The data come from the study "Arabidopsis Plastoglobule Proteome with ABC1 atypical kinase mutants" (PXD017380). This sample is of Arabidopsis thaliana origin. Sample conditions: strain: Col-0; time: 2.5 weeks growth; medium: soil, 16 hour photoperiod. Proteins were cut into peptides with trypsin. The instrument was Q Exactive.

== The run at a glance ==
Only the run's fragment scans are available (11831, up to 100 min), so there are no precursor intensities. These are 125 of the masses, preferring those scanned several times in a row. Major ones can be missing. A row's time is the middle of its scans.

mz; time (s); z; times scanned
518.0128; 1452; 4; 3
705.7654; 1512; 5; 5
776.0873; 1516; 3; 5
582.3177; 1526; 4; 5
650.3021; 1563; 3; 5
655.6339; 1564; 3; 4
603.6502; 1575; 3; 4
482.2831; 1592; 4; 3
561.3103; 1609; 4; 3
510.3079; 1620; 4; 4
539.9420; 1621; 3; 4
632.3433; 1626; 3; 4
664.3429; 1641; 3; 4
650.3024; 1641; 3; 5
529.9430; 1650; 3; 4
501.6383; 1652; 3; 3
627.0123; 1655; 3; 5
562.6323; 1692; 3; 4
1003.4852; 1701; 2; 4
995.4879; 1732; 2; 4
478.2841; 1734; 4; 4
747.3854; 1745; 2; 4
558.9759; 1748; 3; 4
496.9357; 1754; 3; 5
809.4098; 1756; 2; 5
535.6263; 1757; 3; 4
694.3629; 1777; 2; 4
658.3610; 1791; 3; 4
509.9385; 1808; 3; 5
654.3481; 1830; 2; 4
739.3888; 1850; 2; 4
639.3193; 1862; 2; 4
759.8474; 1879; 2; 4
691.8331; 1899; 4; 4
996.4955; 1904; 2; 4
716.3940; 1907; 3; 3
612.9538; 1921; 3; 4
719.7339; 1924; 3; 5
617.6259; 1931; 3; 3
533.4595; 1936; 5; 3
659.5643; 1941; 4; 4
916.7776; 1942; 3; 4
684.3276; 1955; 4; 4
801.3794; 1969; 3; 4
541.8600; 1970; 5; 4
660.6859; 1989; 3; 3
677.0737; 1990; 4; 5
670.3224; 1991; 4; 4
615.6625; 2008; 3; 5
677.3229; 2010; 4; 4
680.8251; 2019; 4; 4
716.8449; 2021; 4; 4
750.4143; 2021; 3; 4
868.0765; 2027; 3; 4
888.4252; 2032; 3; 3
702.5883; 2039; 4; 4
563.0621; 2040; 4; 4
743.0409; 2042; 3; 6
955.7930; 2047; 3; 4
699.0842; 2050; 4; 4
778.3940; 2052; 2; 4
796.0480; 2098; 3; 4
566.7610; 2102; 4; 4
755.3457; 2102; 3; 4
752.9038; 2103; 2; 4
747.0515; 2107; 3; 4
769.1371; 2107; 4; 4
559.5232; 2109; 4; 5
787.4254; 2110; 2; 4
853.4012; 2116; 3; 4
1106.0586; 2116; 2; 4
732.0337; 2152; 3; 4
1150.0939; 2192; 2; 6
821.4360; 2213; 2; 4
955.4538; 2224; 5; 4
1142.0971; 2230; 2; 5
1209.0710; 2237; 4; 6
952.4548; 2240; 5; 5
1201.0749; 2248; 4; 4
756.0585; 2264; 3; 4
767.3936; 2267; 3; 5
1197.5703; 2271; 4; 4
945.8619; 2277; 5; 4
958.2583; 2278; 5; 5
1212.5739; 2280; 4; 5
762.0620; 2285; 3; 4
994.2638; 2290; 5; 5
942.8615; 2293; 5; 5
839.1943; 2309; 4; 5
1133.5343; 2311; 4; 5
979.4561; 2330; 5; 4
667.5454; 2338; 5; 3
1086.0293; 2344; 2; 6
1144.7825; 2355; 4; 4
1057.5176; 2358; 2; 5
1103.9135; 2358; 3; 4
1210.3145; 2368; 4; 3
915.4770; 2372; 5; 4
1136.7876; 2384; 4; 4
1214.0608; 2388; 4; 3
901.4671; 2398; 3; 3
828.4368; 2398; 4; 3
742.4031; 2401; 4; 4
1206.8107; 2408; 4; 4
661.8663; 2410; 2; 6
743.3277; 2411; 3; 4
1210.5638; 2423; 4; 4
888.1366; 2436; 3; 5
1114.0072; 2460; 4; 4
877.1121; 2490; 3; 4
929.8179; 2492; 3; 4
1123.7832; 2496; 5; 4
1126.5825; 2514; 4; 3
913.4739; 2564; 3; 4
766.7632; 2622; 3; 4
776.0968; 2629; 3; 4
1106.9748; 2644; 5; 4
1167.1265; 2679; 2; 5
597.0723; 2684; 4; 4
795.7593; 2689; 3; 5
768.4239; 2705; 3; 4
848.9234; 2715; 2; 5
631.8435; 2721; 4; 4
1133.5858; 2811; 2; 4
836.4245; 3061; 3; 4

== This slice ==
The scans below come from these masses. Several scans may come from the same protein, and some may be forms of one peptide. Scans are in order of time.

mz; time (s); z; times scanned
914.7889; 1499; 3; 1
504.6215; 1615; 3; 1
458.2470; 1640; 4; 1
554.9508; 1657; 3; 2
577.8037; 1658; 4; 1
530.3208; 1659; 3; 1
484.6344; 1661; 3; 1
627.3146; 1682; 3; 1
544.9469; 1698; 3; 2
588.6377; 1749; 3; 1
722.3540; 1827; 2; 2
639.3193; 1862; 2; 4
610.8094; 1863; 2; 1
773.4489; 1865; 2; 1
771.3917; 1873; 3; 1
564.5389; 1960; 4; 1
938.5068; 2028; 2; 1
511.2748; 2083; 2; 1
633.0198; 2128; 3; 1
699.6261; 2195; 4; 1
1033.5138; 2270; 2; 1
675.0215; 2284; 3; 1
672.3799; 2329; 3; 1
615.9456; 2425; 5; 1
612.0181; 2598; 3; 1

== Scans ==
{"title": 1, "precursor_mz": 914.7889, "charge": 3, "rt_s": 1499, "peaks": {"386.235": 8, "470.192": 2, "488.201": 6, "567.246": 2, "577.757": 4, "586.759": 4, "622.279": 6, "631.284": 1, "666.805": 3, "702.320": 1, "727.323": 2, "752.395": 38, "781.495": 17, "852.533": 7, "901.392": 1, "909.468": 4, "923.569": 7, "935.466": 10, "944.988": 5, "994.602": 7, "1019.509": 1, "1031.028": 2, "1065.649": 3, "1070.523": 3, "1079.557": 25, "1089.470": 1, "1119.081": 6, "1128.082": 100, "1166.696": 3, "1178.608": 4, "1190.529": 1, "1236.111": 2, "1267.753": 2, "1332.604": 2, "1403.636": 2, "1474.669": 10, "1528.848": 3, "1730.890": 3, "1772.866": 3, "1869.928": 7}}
Top hit: AAEDTPPATASSDSSSTTAAAAPAKVPAAK
Confidence: confident
Close rivals: none close
From: Photosystem I reaction center subunit IV B, chloroplastic (PSAE2, Q9S714)
Interpreted peaks: 470.192 (b5-H2O); 488.201 (b5); 567.246 (b6-H2O); 781.495 (y8); 852.533 (y9); 909.468 (y20++); 923.569 (y10); 944.988 (y21++); 994.602 (y11); 1031.028 (y23++); 1065.649 (y12); 1079.557 (y24++); 1119.081 (y25-H2O++); 1128.082 (y25++); 1166.696 (y13); 1178.608 (y26++); 1236.111 (y27++); 1267.753 (y14); 1528.848 (y17); 1730.890 (y19)

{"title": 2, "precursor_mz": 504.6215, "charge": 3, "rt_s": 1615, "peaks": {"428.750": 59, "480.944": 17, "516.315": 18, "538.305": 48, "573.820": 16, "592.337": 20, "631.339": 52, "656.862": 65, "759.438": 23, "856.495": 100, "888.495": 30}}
Top hit: AKELDVPKDIVER
Confidence: confident
Close rivals: none close
From: Probable transcriptional regulatory protein At2g25830 (At2g25830, O82314)
Interpreted peaks: 428.750 (y7++); 480.944 (y12+++); 516.315 (y4); 592.337 (y10++); 631.339 (y5); 656.862 (y11++); 759.438 (y6); 856.495 (y7)

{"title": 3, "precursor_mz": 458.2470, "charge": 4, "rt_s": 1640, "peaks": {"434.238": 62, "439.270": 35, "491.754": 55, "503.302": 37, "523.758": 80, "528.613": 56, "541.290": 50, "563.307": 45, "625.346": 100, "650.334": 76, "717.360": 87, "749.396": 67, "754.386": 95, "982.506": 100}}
Top hit: FVKQM[Oxidation]VVDIEGHVNKA
Confidence: confident
Close rivals: none close
From: AT4G23670 protein (At4g23670, Q9SUR0)
Interpreted peaks: 434.238 (y8++); 491.754 (y9++); 503.302 (b4); 528.613 (y14+++); 541.290 (y10++); 625.346 (y6); 650.334 (b5); 749.396 (b6); 754.386 (y7); 982.506 (y9)

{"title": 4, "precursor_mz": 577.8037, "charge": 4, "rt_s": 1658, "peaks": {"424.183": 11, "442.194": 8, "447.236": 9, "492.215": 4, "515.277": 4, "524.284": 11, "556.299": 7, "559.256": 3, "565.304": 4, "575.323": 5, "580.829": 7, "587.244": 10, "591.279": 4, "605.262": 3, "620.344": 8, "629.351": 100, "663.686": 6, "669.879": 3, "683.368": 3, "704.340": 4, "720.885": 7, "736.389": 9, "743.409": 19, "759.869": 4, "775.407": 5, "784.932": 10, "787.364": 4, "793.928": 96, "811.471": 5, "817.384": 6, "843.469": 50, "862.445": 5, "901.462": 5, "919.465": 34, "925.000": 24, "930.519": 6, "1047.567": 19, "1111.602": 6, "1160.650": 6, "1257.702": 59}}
Top hit: [Acetyl]-ATSGTYVTEVPLKGSAEKHYK
Confidence: confident
Close rivals: none close
From: AT4G23670 protein (At4g23670, Q9SUR0)
Interpreted peaks: 442.194 (b5-H2O); 447.236 (y3); 515.277 (y9-H2O++); 524.284 (y9++); 580.829 (y10++); 605.262 (b6-H2O); 620.344 (y11-H2O++); 629.351 (y11++); 669.879 (y12-H2O++); 743.409 (y13++); 775.407 (y6); 784.932 (y14-H2O++); 793.928 (y14++); 843.469 (y15++); 862.445 (y7); 901.462 (y8-H2O); 919.465 (y8); 925.000 (y16++); 1047.567 (y9); 1160.650 (y10); 1257.702 (y11)

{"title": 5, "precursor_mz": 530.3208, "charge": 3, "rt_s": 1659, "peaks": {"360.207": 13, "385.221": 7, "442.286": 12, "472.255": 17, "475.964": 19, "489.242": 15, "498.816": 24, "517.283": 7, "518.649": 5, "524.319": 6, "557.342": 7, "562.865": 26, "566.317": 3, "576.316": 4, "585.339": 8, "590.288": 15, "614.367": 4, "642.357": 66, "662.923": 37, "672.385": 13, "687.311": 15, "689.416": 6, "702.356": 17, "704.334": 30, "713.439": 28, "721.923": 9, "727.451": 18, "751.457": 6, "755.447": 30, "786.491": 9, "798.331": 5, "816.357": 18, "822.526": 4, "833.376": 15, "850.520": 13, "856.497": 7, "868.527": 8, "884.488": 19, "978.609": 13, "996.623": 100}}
Top hit: YTSIKPLGDRVLVK
Confidence: confident
Close rivals: none close
From: 20 kDa chaperonin, chloroplastic (CPN20, O65282)
Interpreted peaks: 442.286 (y12+++); 475.964 (y13+++); 498.816 (y9++); 524.319 (prec-H2O+++); 562.865 (y10++); 566.317 (b10++); 662.923 (y12++); 672.385 (b12++); 713.439 (y13++); 721.923 (b13++); 786.491 (y7); 978.609 (y9-H2O); 996.623 (y9)
Probably co-isolated: RLDSIGLENTEANR (3+), giving 385.221 (b3); 472.255 (b4); 489.242 (y4); 585.339 (b5); 590.288 (y5); 642.357 (b6); 704.334 (y6); 755.447 (b7); 833.376 (y7); 884.488 (b8)

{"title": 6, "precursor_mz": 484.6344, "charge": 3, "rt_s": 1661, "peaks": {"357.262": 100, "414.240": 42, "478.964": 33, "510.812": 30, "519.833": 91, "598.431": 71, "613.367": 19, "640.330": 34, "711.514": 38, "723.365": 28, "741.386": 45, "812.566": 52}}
Top hit: KVDAPETLLKPIK
Confidence: fairly confident
Close rivals: none close
From: Protease Do-like 8, chloroplastic (DEGP8, Q9LU10)
Interpreted peaks: 414.240 (b4); 478.964 (prec-NH3+++); 519.833 (y9++); 598.431 (y5); 640.330 (b6); 711.514 (y6); 723.365 (b7-H2O); 741.386 (b7); 812.566 (y7)

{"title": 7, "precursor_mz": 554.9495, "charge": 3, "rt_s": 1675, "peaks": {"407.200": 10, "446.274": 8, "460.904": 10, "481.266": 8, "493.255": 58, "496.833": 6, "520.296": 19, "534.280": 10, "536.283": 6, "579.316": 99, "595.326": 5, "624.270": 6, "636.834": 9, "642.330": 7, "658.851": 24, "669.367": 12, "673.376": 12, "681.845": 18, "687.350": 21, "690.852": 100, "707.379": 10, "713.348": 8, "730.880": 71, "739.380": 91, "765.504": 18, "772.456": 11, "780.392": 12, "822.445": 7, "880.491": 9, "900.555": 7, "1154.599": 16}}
Top hit: unidentified

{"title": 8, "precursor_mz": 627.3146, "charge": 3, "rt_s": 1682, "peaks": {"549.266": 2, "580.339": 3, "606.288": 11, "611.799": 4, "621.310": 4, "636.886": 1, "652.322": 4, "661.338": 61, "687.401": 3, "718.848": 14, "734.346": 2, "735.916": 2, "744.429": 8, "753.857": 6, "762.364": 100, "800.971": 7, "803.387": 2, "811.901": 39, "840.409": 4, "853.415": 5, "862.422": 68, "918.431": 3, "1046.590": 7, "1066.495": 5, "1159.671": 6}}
Top hit: GVTVSDVRGFGAQGGSTER
Confidence: confident
Close rivals: none close
From: Nitrogen regulatory protein P-II homolog (GLB1, Q9ZST4)
Interpreted peaks: 549.266 (y5); 606.288 (y6); 611.799 (y12++); 621.310 (prec-H2O+++); 652.322 (y13-H2O++); 661.338 (y13++); 718.848 (y14++); 734.346 (y7); 753.857 (y15-NH3++); 762.364 (y15++); 803.387 (y16-NH3++); 811.901 (y16++); 853.415 (b18++); 862.422 (y17++); 1066.495 (y11)

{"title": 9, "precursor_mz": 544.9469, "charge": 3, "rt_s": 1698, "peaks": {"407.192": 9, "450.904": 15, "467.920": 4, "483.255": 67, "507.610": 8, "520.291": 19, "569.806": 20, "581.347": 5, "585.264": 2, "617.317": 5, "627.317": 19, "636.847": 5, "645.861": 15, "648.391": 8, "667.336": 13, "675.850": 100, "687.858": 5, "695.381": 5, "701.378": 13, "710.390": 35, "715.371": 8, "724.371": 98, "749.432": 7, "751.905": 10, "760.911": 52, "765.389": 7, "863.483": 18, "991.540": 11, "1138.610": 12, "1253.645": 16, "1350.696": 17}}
Top hit: NAPPDFQNTKLMTR
Confidence: confident
Close rivals: none close
From: Oxygen-evolving enhancer protein 1-2, chloroplastic (PSBO2, Q9S841)
Interpreted peaks: 450.904 (y11+++); 483.255 (y12+++); 520.291 (y4); 569.806 (y9++); 627.317 (y10++); 648.391 (y5); 667.336 (y11-NH3++); 675.850 (y11++); 715.371 (y12-H2O++); 724.371 (y12++); 749.432 (y6); 863.483 (y7); 991.540 (y8); 1138.610 (y9); 1253.645 (y10); 1350.696 (y11)

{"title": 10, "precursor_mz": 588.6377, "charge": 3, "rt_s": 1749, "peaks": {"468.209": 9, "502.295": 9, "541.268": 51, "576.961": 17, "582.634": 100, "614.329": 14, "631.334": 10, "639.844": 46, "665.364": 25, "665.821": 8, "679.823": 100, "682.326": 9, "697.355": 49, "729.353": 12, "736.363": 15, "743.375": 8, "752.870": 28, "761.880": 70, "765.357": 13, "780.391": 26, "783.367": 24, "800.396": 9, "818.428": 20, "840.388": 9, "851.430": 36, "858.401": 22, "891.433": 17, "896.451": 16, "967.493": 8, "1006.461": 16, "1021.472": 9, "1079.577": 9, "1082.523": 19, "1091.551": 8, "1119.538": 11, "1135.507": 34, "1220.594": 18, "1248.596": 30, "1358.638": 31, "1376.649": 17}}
Top hit: QLEDGRTLADYNIQK
Confidence: confident
Close rivals: none close
From: Ubiquitin-ribosomal protein eL40z fusion protein (RPL40A, B9DHA6) (or a close relative)
Interpreted peaks: 468.209 (b4-H2O); 502.295 (y4); 541.268 (b10-H2O++); 582.634 (prec-H2O+++); 631.334 (y11-NH3++); 639.844 (y11++); 665.364 (y5); 679.823 (b12-H2O++); 682.326 (b6-NH3); 697.355 (y12++); 736.363 (b13-H2O++); 752.870 (y13-H2O++); 761.880 (y13++); 780.391 (y6); 783.367 (b7-NH3); 800.396 (b7); 818.428 (y14++); 851.430 (y7); 896.451 (b8-NH3); 967.493 (b9-NH3); 1082.523 (b10-NH3); 1358.638 (b12-H2O); 1376.649 (b12)

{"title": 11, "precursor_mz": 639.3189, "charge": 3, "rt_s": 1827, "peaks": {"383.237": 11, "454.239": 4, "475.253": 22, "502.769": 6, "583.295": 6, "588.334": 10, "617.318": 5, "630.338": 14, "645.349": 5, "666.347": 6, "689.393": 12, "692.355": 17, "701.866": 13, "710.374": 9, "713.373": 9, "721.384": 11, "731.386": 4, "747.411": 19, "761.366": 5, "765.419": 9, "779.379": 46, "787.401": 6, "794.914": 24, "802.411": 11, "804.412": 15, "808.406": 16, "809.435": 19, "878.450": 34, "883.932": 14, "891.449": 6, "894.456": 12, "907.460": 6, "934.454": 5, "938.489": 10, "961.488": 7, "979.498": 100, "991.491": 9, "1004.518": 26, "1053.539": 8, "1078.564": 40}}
Top hit: KTITLEVESSDTIDNVK, carrying an aluminium ion in place of three protons (+23.958 Da) at an undetermined site
Confidence: fairly confident
Close rivals: none close
From: Ubiquitin-ribosomal protein eL40z fusion protein (RPL40A, B9DHA6) (or a close relative)
Interpreted peaks: 475.253 (y4); 588.334 (y5); 689.393 (y6); 692.355 (b6-H2O); 710.374 (b6); 787.401 (y7-NH3); 804.412 (y7); 809.435 (b7); 891.449 (y8); 938.489 (b8)

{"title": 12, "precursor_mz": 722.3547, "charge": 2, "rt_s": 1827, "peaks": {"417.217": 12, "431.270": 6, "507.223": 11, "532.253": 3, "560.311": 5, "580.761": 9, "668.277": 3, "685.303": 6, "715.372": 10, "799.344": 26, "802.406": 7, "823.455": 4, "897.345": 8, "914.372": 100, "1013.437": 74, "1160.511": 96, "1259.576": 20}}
Top hit: AIVFEDVADALEK + an aluminium ion in place of three protons (+23.958 Da) (site open)
Confidence: tentative
Close rivals: none close
From: Probable bifunctional methylthioribulose-1-phosphate dehydratase/enolase-phosphatase E1 (At5g53850, Q9FN41), if the peptide is right
Interpreted peaks: 431.270 (b4); 507.223 (y9++); 560.311 (b5); 580.761 (y10++); 1013.437 (y9); 1160.511 (y10); 1259.576 (y11)

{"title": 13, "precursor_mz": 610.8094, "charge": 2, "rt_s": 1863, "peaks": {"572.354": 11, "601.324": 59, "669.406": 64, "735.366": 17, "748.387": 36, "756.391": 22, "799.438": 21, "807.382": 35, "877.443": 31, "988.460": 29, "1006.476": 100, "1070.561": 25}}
Top hit: TLEEFPEEVK
Confidence: fairly confident
Close rivals: none close
From: Thioredoxin-like protein Clot (At5g42850, Q9FMN4)
Interpreted peaks: 601.324 (y5); 748.387 (y6); 877.443 (y7); 988.460 (y8-H2O); 1006.476 (y8)

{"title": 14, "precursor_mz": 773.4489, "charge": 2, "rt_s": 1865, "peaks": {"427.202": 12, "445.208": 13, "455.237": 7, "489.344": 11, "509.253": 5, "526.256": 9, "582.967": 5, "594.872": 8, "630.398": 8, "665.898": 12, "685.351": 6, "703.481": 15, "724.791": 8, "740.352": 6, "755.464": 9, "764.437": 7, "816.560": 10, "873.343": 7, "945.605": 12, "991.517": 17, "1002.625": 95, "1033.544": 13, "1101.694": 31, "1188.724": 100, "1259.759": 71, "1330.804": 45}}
Top hit: NTAASVGEITLKITK
Confidence: confident
Close rivals: none close
From: Oxygen-evolving enhancer protein 1-2, chloroplastic (PSBO2, Q9S841)
Interpreted peaks: 427.202 (b5-H2O); 445.208 (b5); 489.344 (y4); 594.872 (y11++); 665.898 (y13++); 703.481 (y6); 764.437 (prec-H2O++); 816.560 (y7); 945.605 (y8); 1002.625 (y9); 1101.694 (y10); 1188.724 (y11); 1259.759 (y12); 1330.804 (y13)

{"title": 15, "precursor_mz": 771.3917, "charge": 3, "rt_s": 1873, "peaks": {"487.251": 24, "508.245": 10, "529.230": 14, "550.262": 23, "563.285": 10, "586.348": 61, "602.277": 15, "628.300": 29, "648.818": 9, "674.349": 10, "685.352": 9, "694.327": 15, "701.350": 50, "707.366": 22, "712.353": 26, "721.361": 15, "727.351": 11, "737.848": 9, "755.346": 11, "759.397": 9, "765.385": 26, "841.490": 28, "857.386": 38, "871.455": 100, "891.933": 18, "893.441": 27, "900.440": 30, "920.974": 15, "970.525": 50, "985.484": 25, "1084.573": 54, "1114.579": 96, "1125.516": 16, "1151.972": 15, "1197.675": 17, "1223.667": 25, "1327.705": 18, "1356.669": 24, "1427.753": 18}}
Top hit: KESYWYKNVGSVVAVDQDPK
Confidence: confident
Close rivals: none close
From: Photosystem I reaction center subunit IV B, chloroplastic (PSAE2, Q9S714)
Interpreted peaks: 487.251 (y4); 508.245 (b4); 550.262 (b8++); 602.277 (y5); 628.300 (b10++); 694.327 (b5); 701.350 (y6); 712.353 (b12-H2O++); 721.361 (b12++); 755.346 (y7-NH3); 765.385 (prec-H2O+++); 857.386 (b6); 871.455 (y8); 970.525 (y9); 985.484 (b7); 1114.579 (y11); 1327.705 (y13)

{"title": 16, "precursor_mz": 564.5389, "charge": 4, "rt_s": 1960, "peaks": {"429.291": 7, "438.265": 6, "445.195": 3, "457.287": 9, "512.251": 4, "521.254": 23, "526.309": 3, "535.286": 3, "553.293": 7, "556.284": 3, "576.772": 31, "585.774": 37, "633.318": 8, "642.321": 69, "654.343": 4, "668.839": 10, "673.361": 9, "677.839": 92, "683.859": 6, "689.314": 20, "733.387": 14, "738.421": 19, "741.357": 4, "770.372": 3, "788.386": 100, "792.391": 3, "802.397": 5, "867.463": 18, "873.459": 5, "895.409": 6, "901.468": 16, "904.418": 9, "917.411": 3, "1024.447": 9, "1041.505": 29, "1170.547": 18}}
Top hit: VPFISEDIALEC[Propionamide]EGKDKYK
Confidence: fairly confident
Close rivals: none close
From: Photosystem I reaction center subunit N, chloroplastic (PSAN, P49107)
Interpreted peaks: 438.265 (y3); 445.195 (internal-ISED); 457.287 (b4); 512.251 (y8-H2O++); 521.254 (y8++); 526.309 (b5-H2O); 535.286 (y4-H2O); 553.293 (y4); 576.772 (y9-H2O++); 585.774 (y9++); 633.318 (y10-H2O++); 642.321 (y10++); 668.839 (y11-H2O++); 673.361 (b6); 677.839 (y11++); 689.314 (internal-PFISED); 738.421 (y6); 770.372 (b7-H2O); 788.386 (b7); 867.463 (y7); 901.468 (b8); 1041.505 (y8); 1170.547 (y9)

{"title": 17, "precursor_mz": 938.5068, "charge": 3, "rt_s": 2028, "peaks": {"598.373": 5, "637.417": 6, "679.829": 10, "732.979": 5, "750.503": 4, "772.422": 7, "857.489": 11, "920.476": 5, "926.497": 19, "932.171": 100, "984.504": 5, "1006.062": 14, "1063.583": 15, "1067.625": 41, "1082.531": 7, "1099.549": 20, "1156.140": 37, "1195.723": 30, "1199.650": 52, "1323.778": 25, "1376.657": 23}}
Top hit: QLEDGRTLADYNIQKESTLHLVLR with an M+1 precursor
Confidence: fairly confident
Close rivals: none close
From: Ubiquitin-ribosomal protein eL40z fusion protein (RPL40A, B9DHA6) (or a close relative)
Interpreted peaks: 637.417 (y5); 679.829 (b12-H2O++); 750.503 (y6); 857.489 (y14++); 932.171 (prec-H2O+++); 984.504 (b9); 1067.625 (y9); 1099.549 (b10); 1195.723 (y10); 1323.778 (y11); 1376.657 (b12)

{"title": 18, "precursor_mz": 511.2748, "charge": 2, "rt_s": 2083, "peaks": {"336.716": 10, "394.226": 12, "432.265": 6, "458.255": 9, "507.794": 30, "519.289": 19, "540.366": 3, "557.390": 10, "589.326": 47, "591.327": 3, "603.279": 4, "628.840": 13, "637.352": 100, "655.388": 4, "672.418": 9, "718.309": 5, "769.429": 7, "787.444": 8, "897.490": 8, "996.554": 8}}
Top hit: none found

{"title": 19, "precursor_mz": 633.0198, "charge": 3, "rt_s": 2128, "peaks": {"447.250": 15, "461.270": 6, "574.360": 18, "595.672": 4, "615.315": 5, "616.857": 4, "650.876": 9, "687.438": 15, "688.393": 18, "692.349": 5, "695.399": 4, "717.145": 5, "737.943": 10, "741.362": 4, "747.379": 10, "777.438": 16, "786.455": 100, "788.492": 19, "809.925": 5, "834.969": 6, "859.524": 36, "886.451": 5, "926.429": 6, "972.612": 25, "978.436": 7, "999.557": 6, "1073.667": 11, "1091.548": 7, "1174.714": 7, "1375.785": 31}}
Top hit: GGPNPVSNTTLATILDKAK
Confidence: confident
Close rivals: none close
From: Probable transcriptional regulatory protein At2g25830 (At2g25830, O82314)
Interpreted peaks: 461.270 (y4); 574.360 (y5); 687.438 (y6); 688.393 (y13++); 777.438 (y15-H2O++); 786.455 (y15++); 788.492 (y7); 834.969 (y16-NH3++); 859.524 (y8); 972.612 (y9); 1073.667 (y10); 1091.548 (b12-H2O); 1174.714 (y11); 1375.785 (y13)

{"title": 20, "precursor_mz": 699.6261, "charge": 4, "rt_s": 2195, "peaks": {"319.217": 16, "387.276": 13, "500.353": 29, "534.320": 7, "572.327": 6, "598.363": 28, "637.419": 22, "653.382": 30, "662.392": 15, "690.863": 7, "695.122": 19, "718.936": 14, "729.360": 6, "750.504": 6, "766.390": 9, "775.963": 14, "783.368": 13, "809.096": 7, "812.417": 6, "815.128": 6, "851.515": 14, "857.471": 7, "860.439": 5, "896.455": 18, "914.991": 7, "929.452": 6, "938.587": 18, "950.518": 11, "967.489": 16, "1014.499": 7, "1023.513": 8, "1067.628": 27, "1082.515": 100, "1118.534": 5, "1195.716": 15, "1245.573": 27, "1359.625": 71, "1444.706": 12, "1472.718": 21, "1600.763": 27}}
Top hit: [Gln->pyro-Glu]-QLEDGRTLADYNIQKESTLHLVLR
Confidence: tentative
Close rivals: [Gln->pyro-Glu]-QLEDGRTLADYNIQKESTLHLVIR, tentative
The I/L forms fit the peaks equally well.
From: Ubiquitin-ribosomal protein eL40z fusion protein (RPL40A, B9DHA6) (or a close relative)
Interpreted peaks for the first candidate: 319.217 (y5++); 387.276 (y3); 500.353 (y4); 534.320 (y9++); 598.363 (y10++); 637.419 (y5); 653.382 (y11-H2O++); 662.392 (y11++); 695.122 (prec-H2O++++); 718.936 (y12++); 750.504 (y6); 775.963 (y13++); 783.368 (b7); 857.471 (y14++); 896.455 (b8); 914.991 (y15++); 929.452 (b16++); 938.587 (y8); 950.518 (y16++); 967.489 (b9); 1014.499 (b18-H2O++); 1023.513 (b18++); 1067.628 (y9); 1082.515 (b10); 1195.716 (y10); 1245.573 (b11); 1359.625 (b12); 1444.706 (a13); 1472.718 (b13); 1600.763 (b14)

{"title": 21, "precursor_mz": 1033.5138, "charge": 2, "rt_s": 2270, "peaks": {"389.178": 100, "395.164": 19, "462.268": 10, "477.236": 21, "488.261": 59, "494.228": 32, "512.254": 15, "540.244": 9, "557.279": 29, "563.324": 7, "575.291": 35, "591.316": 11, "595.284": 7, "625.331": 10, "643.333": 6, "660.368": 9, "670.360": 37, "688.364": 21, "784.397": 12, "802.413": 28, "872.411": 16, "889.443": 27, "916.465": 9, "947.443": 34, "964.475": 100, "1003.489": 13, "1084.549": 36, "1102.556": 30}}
Top hit: unidentified

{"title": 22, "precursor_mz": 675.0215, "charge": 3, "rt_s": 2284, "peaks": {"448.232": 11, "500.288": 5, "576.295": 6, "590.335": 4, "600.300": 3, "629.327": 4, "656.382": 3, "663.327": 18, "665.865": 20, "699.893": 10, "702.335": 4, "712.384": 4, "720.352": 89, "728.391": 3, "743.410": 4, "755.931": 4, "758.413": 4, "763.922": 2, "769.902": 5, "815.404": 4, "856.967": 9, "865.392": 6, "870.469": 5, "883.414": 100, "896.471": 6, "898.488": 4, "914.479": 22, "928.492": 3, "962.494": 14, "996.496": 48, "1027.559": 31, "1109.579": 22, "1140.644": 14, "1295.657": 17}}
Top hit: VGQSIDKWLLYGSQLC[Carbamidomethyl]R
Confidence: confident
Close rivals: none close
From: D-glycerate 3-kinase, chloroplastic (GLYK, Q944I4)
Interpreted peaks: 448.232 (y3); 576.295 (y4); 600.300 (b6); 663.327 (y5); 702.335 (y6-H2O); 712.384 (y11++); 720.352 (y6); 728.391 (b7); 769.902 (y12++); 865.392 (y7-H2O); 883.414 (y7); 896.471 (b8-H2O); 914.479 (b8); 962.494 (y16++); 996.496 (y8); 1027.559 (b9); 1109.579 (y9); 1140.644 (b10); 1295.657 (y10)

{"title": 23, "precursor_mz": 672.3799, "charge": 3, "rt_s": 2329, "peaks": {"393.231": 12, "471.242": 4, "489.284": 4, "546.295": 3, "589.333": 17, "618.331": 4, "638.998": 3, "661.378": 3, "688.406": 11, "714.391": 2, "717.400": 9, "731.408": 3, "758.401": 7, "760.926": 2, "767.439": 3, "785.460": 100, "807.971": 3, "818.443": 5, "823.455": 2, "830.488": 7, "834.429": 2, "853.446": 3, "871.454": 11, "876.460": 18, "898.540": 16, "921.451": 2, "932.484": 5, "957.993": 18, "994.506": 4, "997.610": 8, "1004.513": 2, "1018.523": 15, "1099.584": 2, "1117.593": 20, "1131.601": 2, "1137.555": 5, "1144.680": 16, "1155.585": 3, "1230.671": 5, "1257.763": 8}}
Top hit: TGEIGDGKIFVLPVSDVIR
Confidence: fairly confident
Close rivals: none close
From: Nitrogen regulatory protein P-II homolog (GLB1, Q9ZST4)
Interpreted peaks: 393.231 (y7++); 589.333 (y5); 688.406 (y6); 767.439 (y7-H2O); 785.460 (y7); 807.971 (y15++); 853.446 (b9-H2O); 871.454 (b9); 898.540 (y8); 997.610 (y9); 1018.523 (b10); 1099.584 (b11-H2O); 1117.593 (b11); 1144.680 (y10); 1230.671 (b12); 1257.763 (y11)

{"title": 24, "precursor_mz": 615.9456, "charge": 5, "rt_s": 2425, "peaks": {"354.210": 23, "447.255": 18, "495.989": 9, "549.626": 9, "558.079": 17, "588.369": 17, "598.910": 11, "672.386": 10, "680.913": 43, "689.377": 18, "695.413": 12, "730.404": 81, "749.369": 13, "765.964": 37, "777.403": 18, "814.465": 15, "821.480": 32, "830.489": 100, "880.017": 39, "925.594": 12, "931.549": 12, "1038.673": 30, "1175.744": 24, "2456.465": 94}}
Top hit: QVFDEEVKQITVEAVNAHLDILRPAIK
Confidence: fairly confident
Close rivals: none close
From: NifU-like protein 1, chloroplastic (NIFU1, Q93W77)
Interpreted peaks: 588.369 (y10++); 672.386 (y12-NH3++); 680.913 (y12++); 765.964 (y14++); 821.480 (y15-H2O++); 830.489 (y15++); 880.017 (y16++); 925.594 (y8); 1038.673 (y9); 1175.744 (y10)

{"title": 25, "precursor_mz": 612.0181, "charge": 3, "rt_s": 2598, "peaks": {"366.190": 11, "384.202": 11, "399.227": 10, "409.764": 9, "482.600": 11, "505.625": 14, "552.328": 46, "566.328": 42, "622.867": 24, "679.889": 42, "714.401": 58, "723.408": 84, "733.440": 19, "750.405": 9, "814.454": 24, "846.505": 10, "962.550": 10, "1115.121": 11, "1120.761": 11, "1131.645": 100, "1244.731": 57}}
Top hit: AKLKEYIDGLLNSISVA
Confidence: fairly confident
Close rivals: none close
From: Thioredoxin X, chloroplastic (ATHX, Q8LD49)
Interpreted peaks: 399.227 (internal-IDGL); 566.328 (b10++); 622.867 (b11++); 679.889 (b12++); 714.401 (b13-H2O++); 723.408 (b13++); 814.454 (b15-H2O++); 846.505 (b7); 1131.645 (b10); 1244.731 (b11)

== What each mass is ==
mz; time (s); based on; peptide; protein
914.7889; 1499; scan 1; AAEDTPPATASSDSSSTTAAAAPAKVPAAK; PSAE2
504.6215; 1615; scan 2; AKELDVPKDIVER; At2g25830
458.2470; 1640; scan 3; FVKQM[Oxidation]VVDIEGHVNKA; AT4G23670 protein (Q9SUR0)
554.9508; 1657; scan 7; unlabelled; -
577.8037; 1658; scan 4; [Acetyl]-ATSGTYVTEVPLKGSAEKHYK; AT4G23670 protein (Q9SUR0)
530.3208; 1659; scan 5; YTSIKPLGDRVLVK; CPN20
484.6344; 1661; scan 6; KVDAPETLLKPIK; DEGP8
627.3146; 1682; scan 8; GVTVSDVRGFGAQGGSTER; GLB1
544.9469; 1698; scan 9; NAPPDFQNTKLMTR; PSBO2
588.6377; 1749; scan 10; QLEDGRTLADYNIQK; RPL40A (or a close relative)
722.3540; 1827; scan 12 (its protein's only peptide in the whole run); AIVFEDVADALEK and an aluminium ion in place of three protons (+23.958 Da), position not fixed by the fragments (only a guess); At5g53850, if the peptide is right (rests on one peptide)
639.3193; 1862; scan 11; KTITLEVESSDTIDNVK, carrying an aluminium ion in place of three protons (+23.958 Da) at an undetermined site; RPL40A (or a close relative)
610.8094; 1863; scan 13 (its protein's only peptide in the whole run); TLEEFPEEVK; At5g42850 (rests on one peptide)
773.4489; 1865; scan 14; NTAASVGEITLKITK; PSBO2
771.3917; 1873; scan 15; KESYWYKNVGSVVAVDQDPK; PSAE2
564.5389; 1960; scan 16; VPFISEDIALEC[Propionamide]EGKDKYK; PSAN
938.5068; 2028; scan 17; QLEDGRTLADYNIQKESTLHLVLR with an M+1 precursor; RPL40A (or a close relative)
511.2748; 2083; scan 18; unlabelled; -
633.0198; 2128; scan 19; GGPNPVSNTTLATILDKAK; At2g25830
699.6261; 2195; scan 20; [Gln->pyro-Glu]-QLEDGRTLADYNIQKESTLHLVLR (I or L uncertain); RPL40A (or a close relative)
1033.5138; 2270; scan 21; unlabelled; -
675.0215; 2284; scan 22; VGQSIDKWLLYGSQLC[Carbamidomethyl]R; GLYK
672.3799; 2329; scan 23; TGEIGDGKIFVLPVSDVIR; GLB1
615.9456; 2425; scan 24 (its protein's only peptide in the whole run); QVFDEEVKQITVEAVNAHLDILRPAIK; NIFU1 (rests on one peptide)
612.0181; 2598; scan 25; AKLKEYIDGLLNSISVA; ATHX

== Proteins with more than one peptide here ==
- Scans 1 and 15: 2 peptides of Photosystem I reaction center subunit IV B, chloroplastic (PSAE2, Q9S714). These scans cover residues 47-76 and 95-114 of its 145 residues.
- Scans 2 and 19: 2 peptides of Probable transcriptional regulatory protein At2g25830 (At2g25830, O82314). These scans cover residues 120-149 of its 331 residues.
- Scans 3 and 4: 2 peptides of AT4G23670 protein (At4g23670, Q9SUR0). These scans cover residues 2-22 and 136-151 of its 151 residues.
- Scans 8 and 23: 2 peptides of Nitrogen regulatory protein P-II homolog (GLB1, Q9ZST4). These scans cover residues 100-118 and 157-175 of its 196 residues.
- Scans 9 and 14: 2 peptides of Oxygen-evolving enhancer protein 1-2, chloroplastic (PSBO2, Q9S841). These scans cover residues 152-165 and 276-290 of its 331 residues.
- Scans 10, 11, 17 and 20: 3 peptides of Ubiquitin-ribosomal protein eL40z fusion protein (RPL40A, B9DHA6). These scans cover residues 11-27 and 49-72 of its 128 residues. Each could also come from a close relative.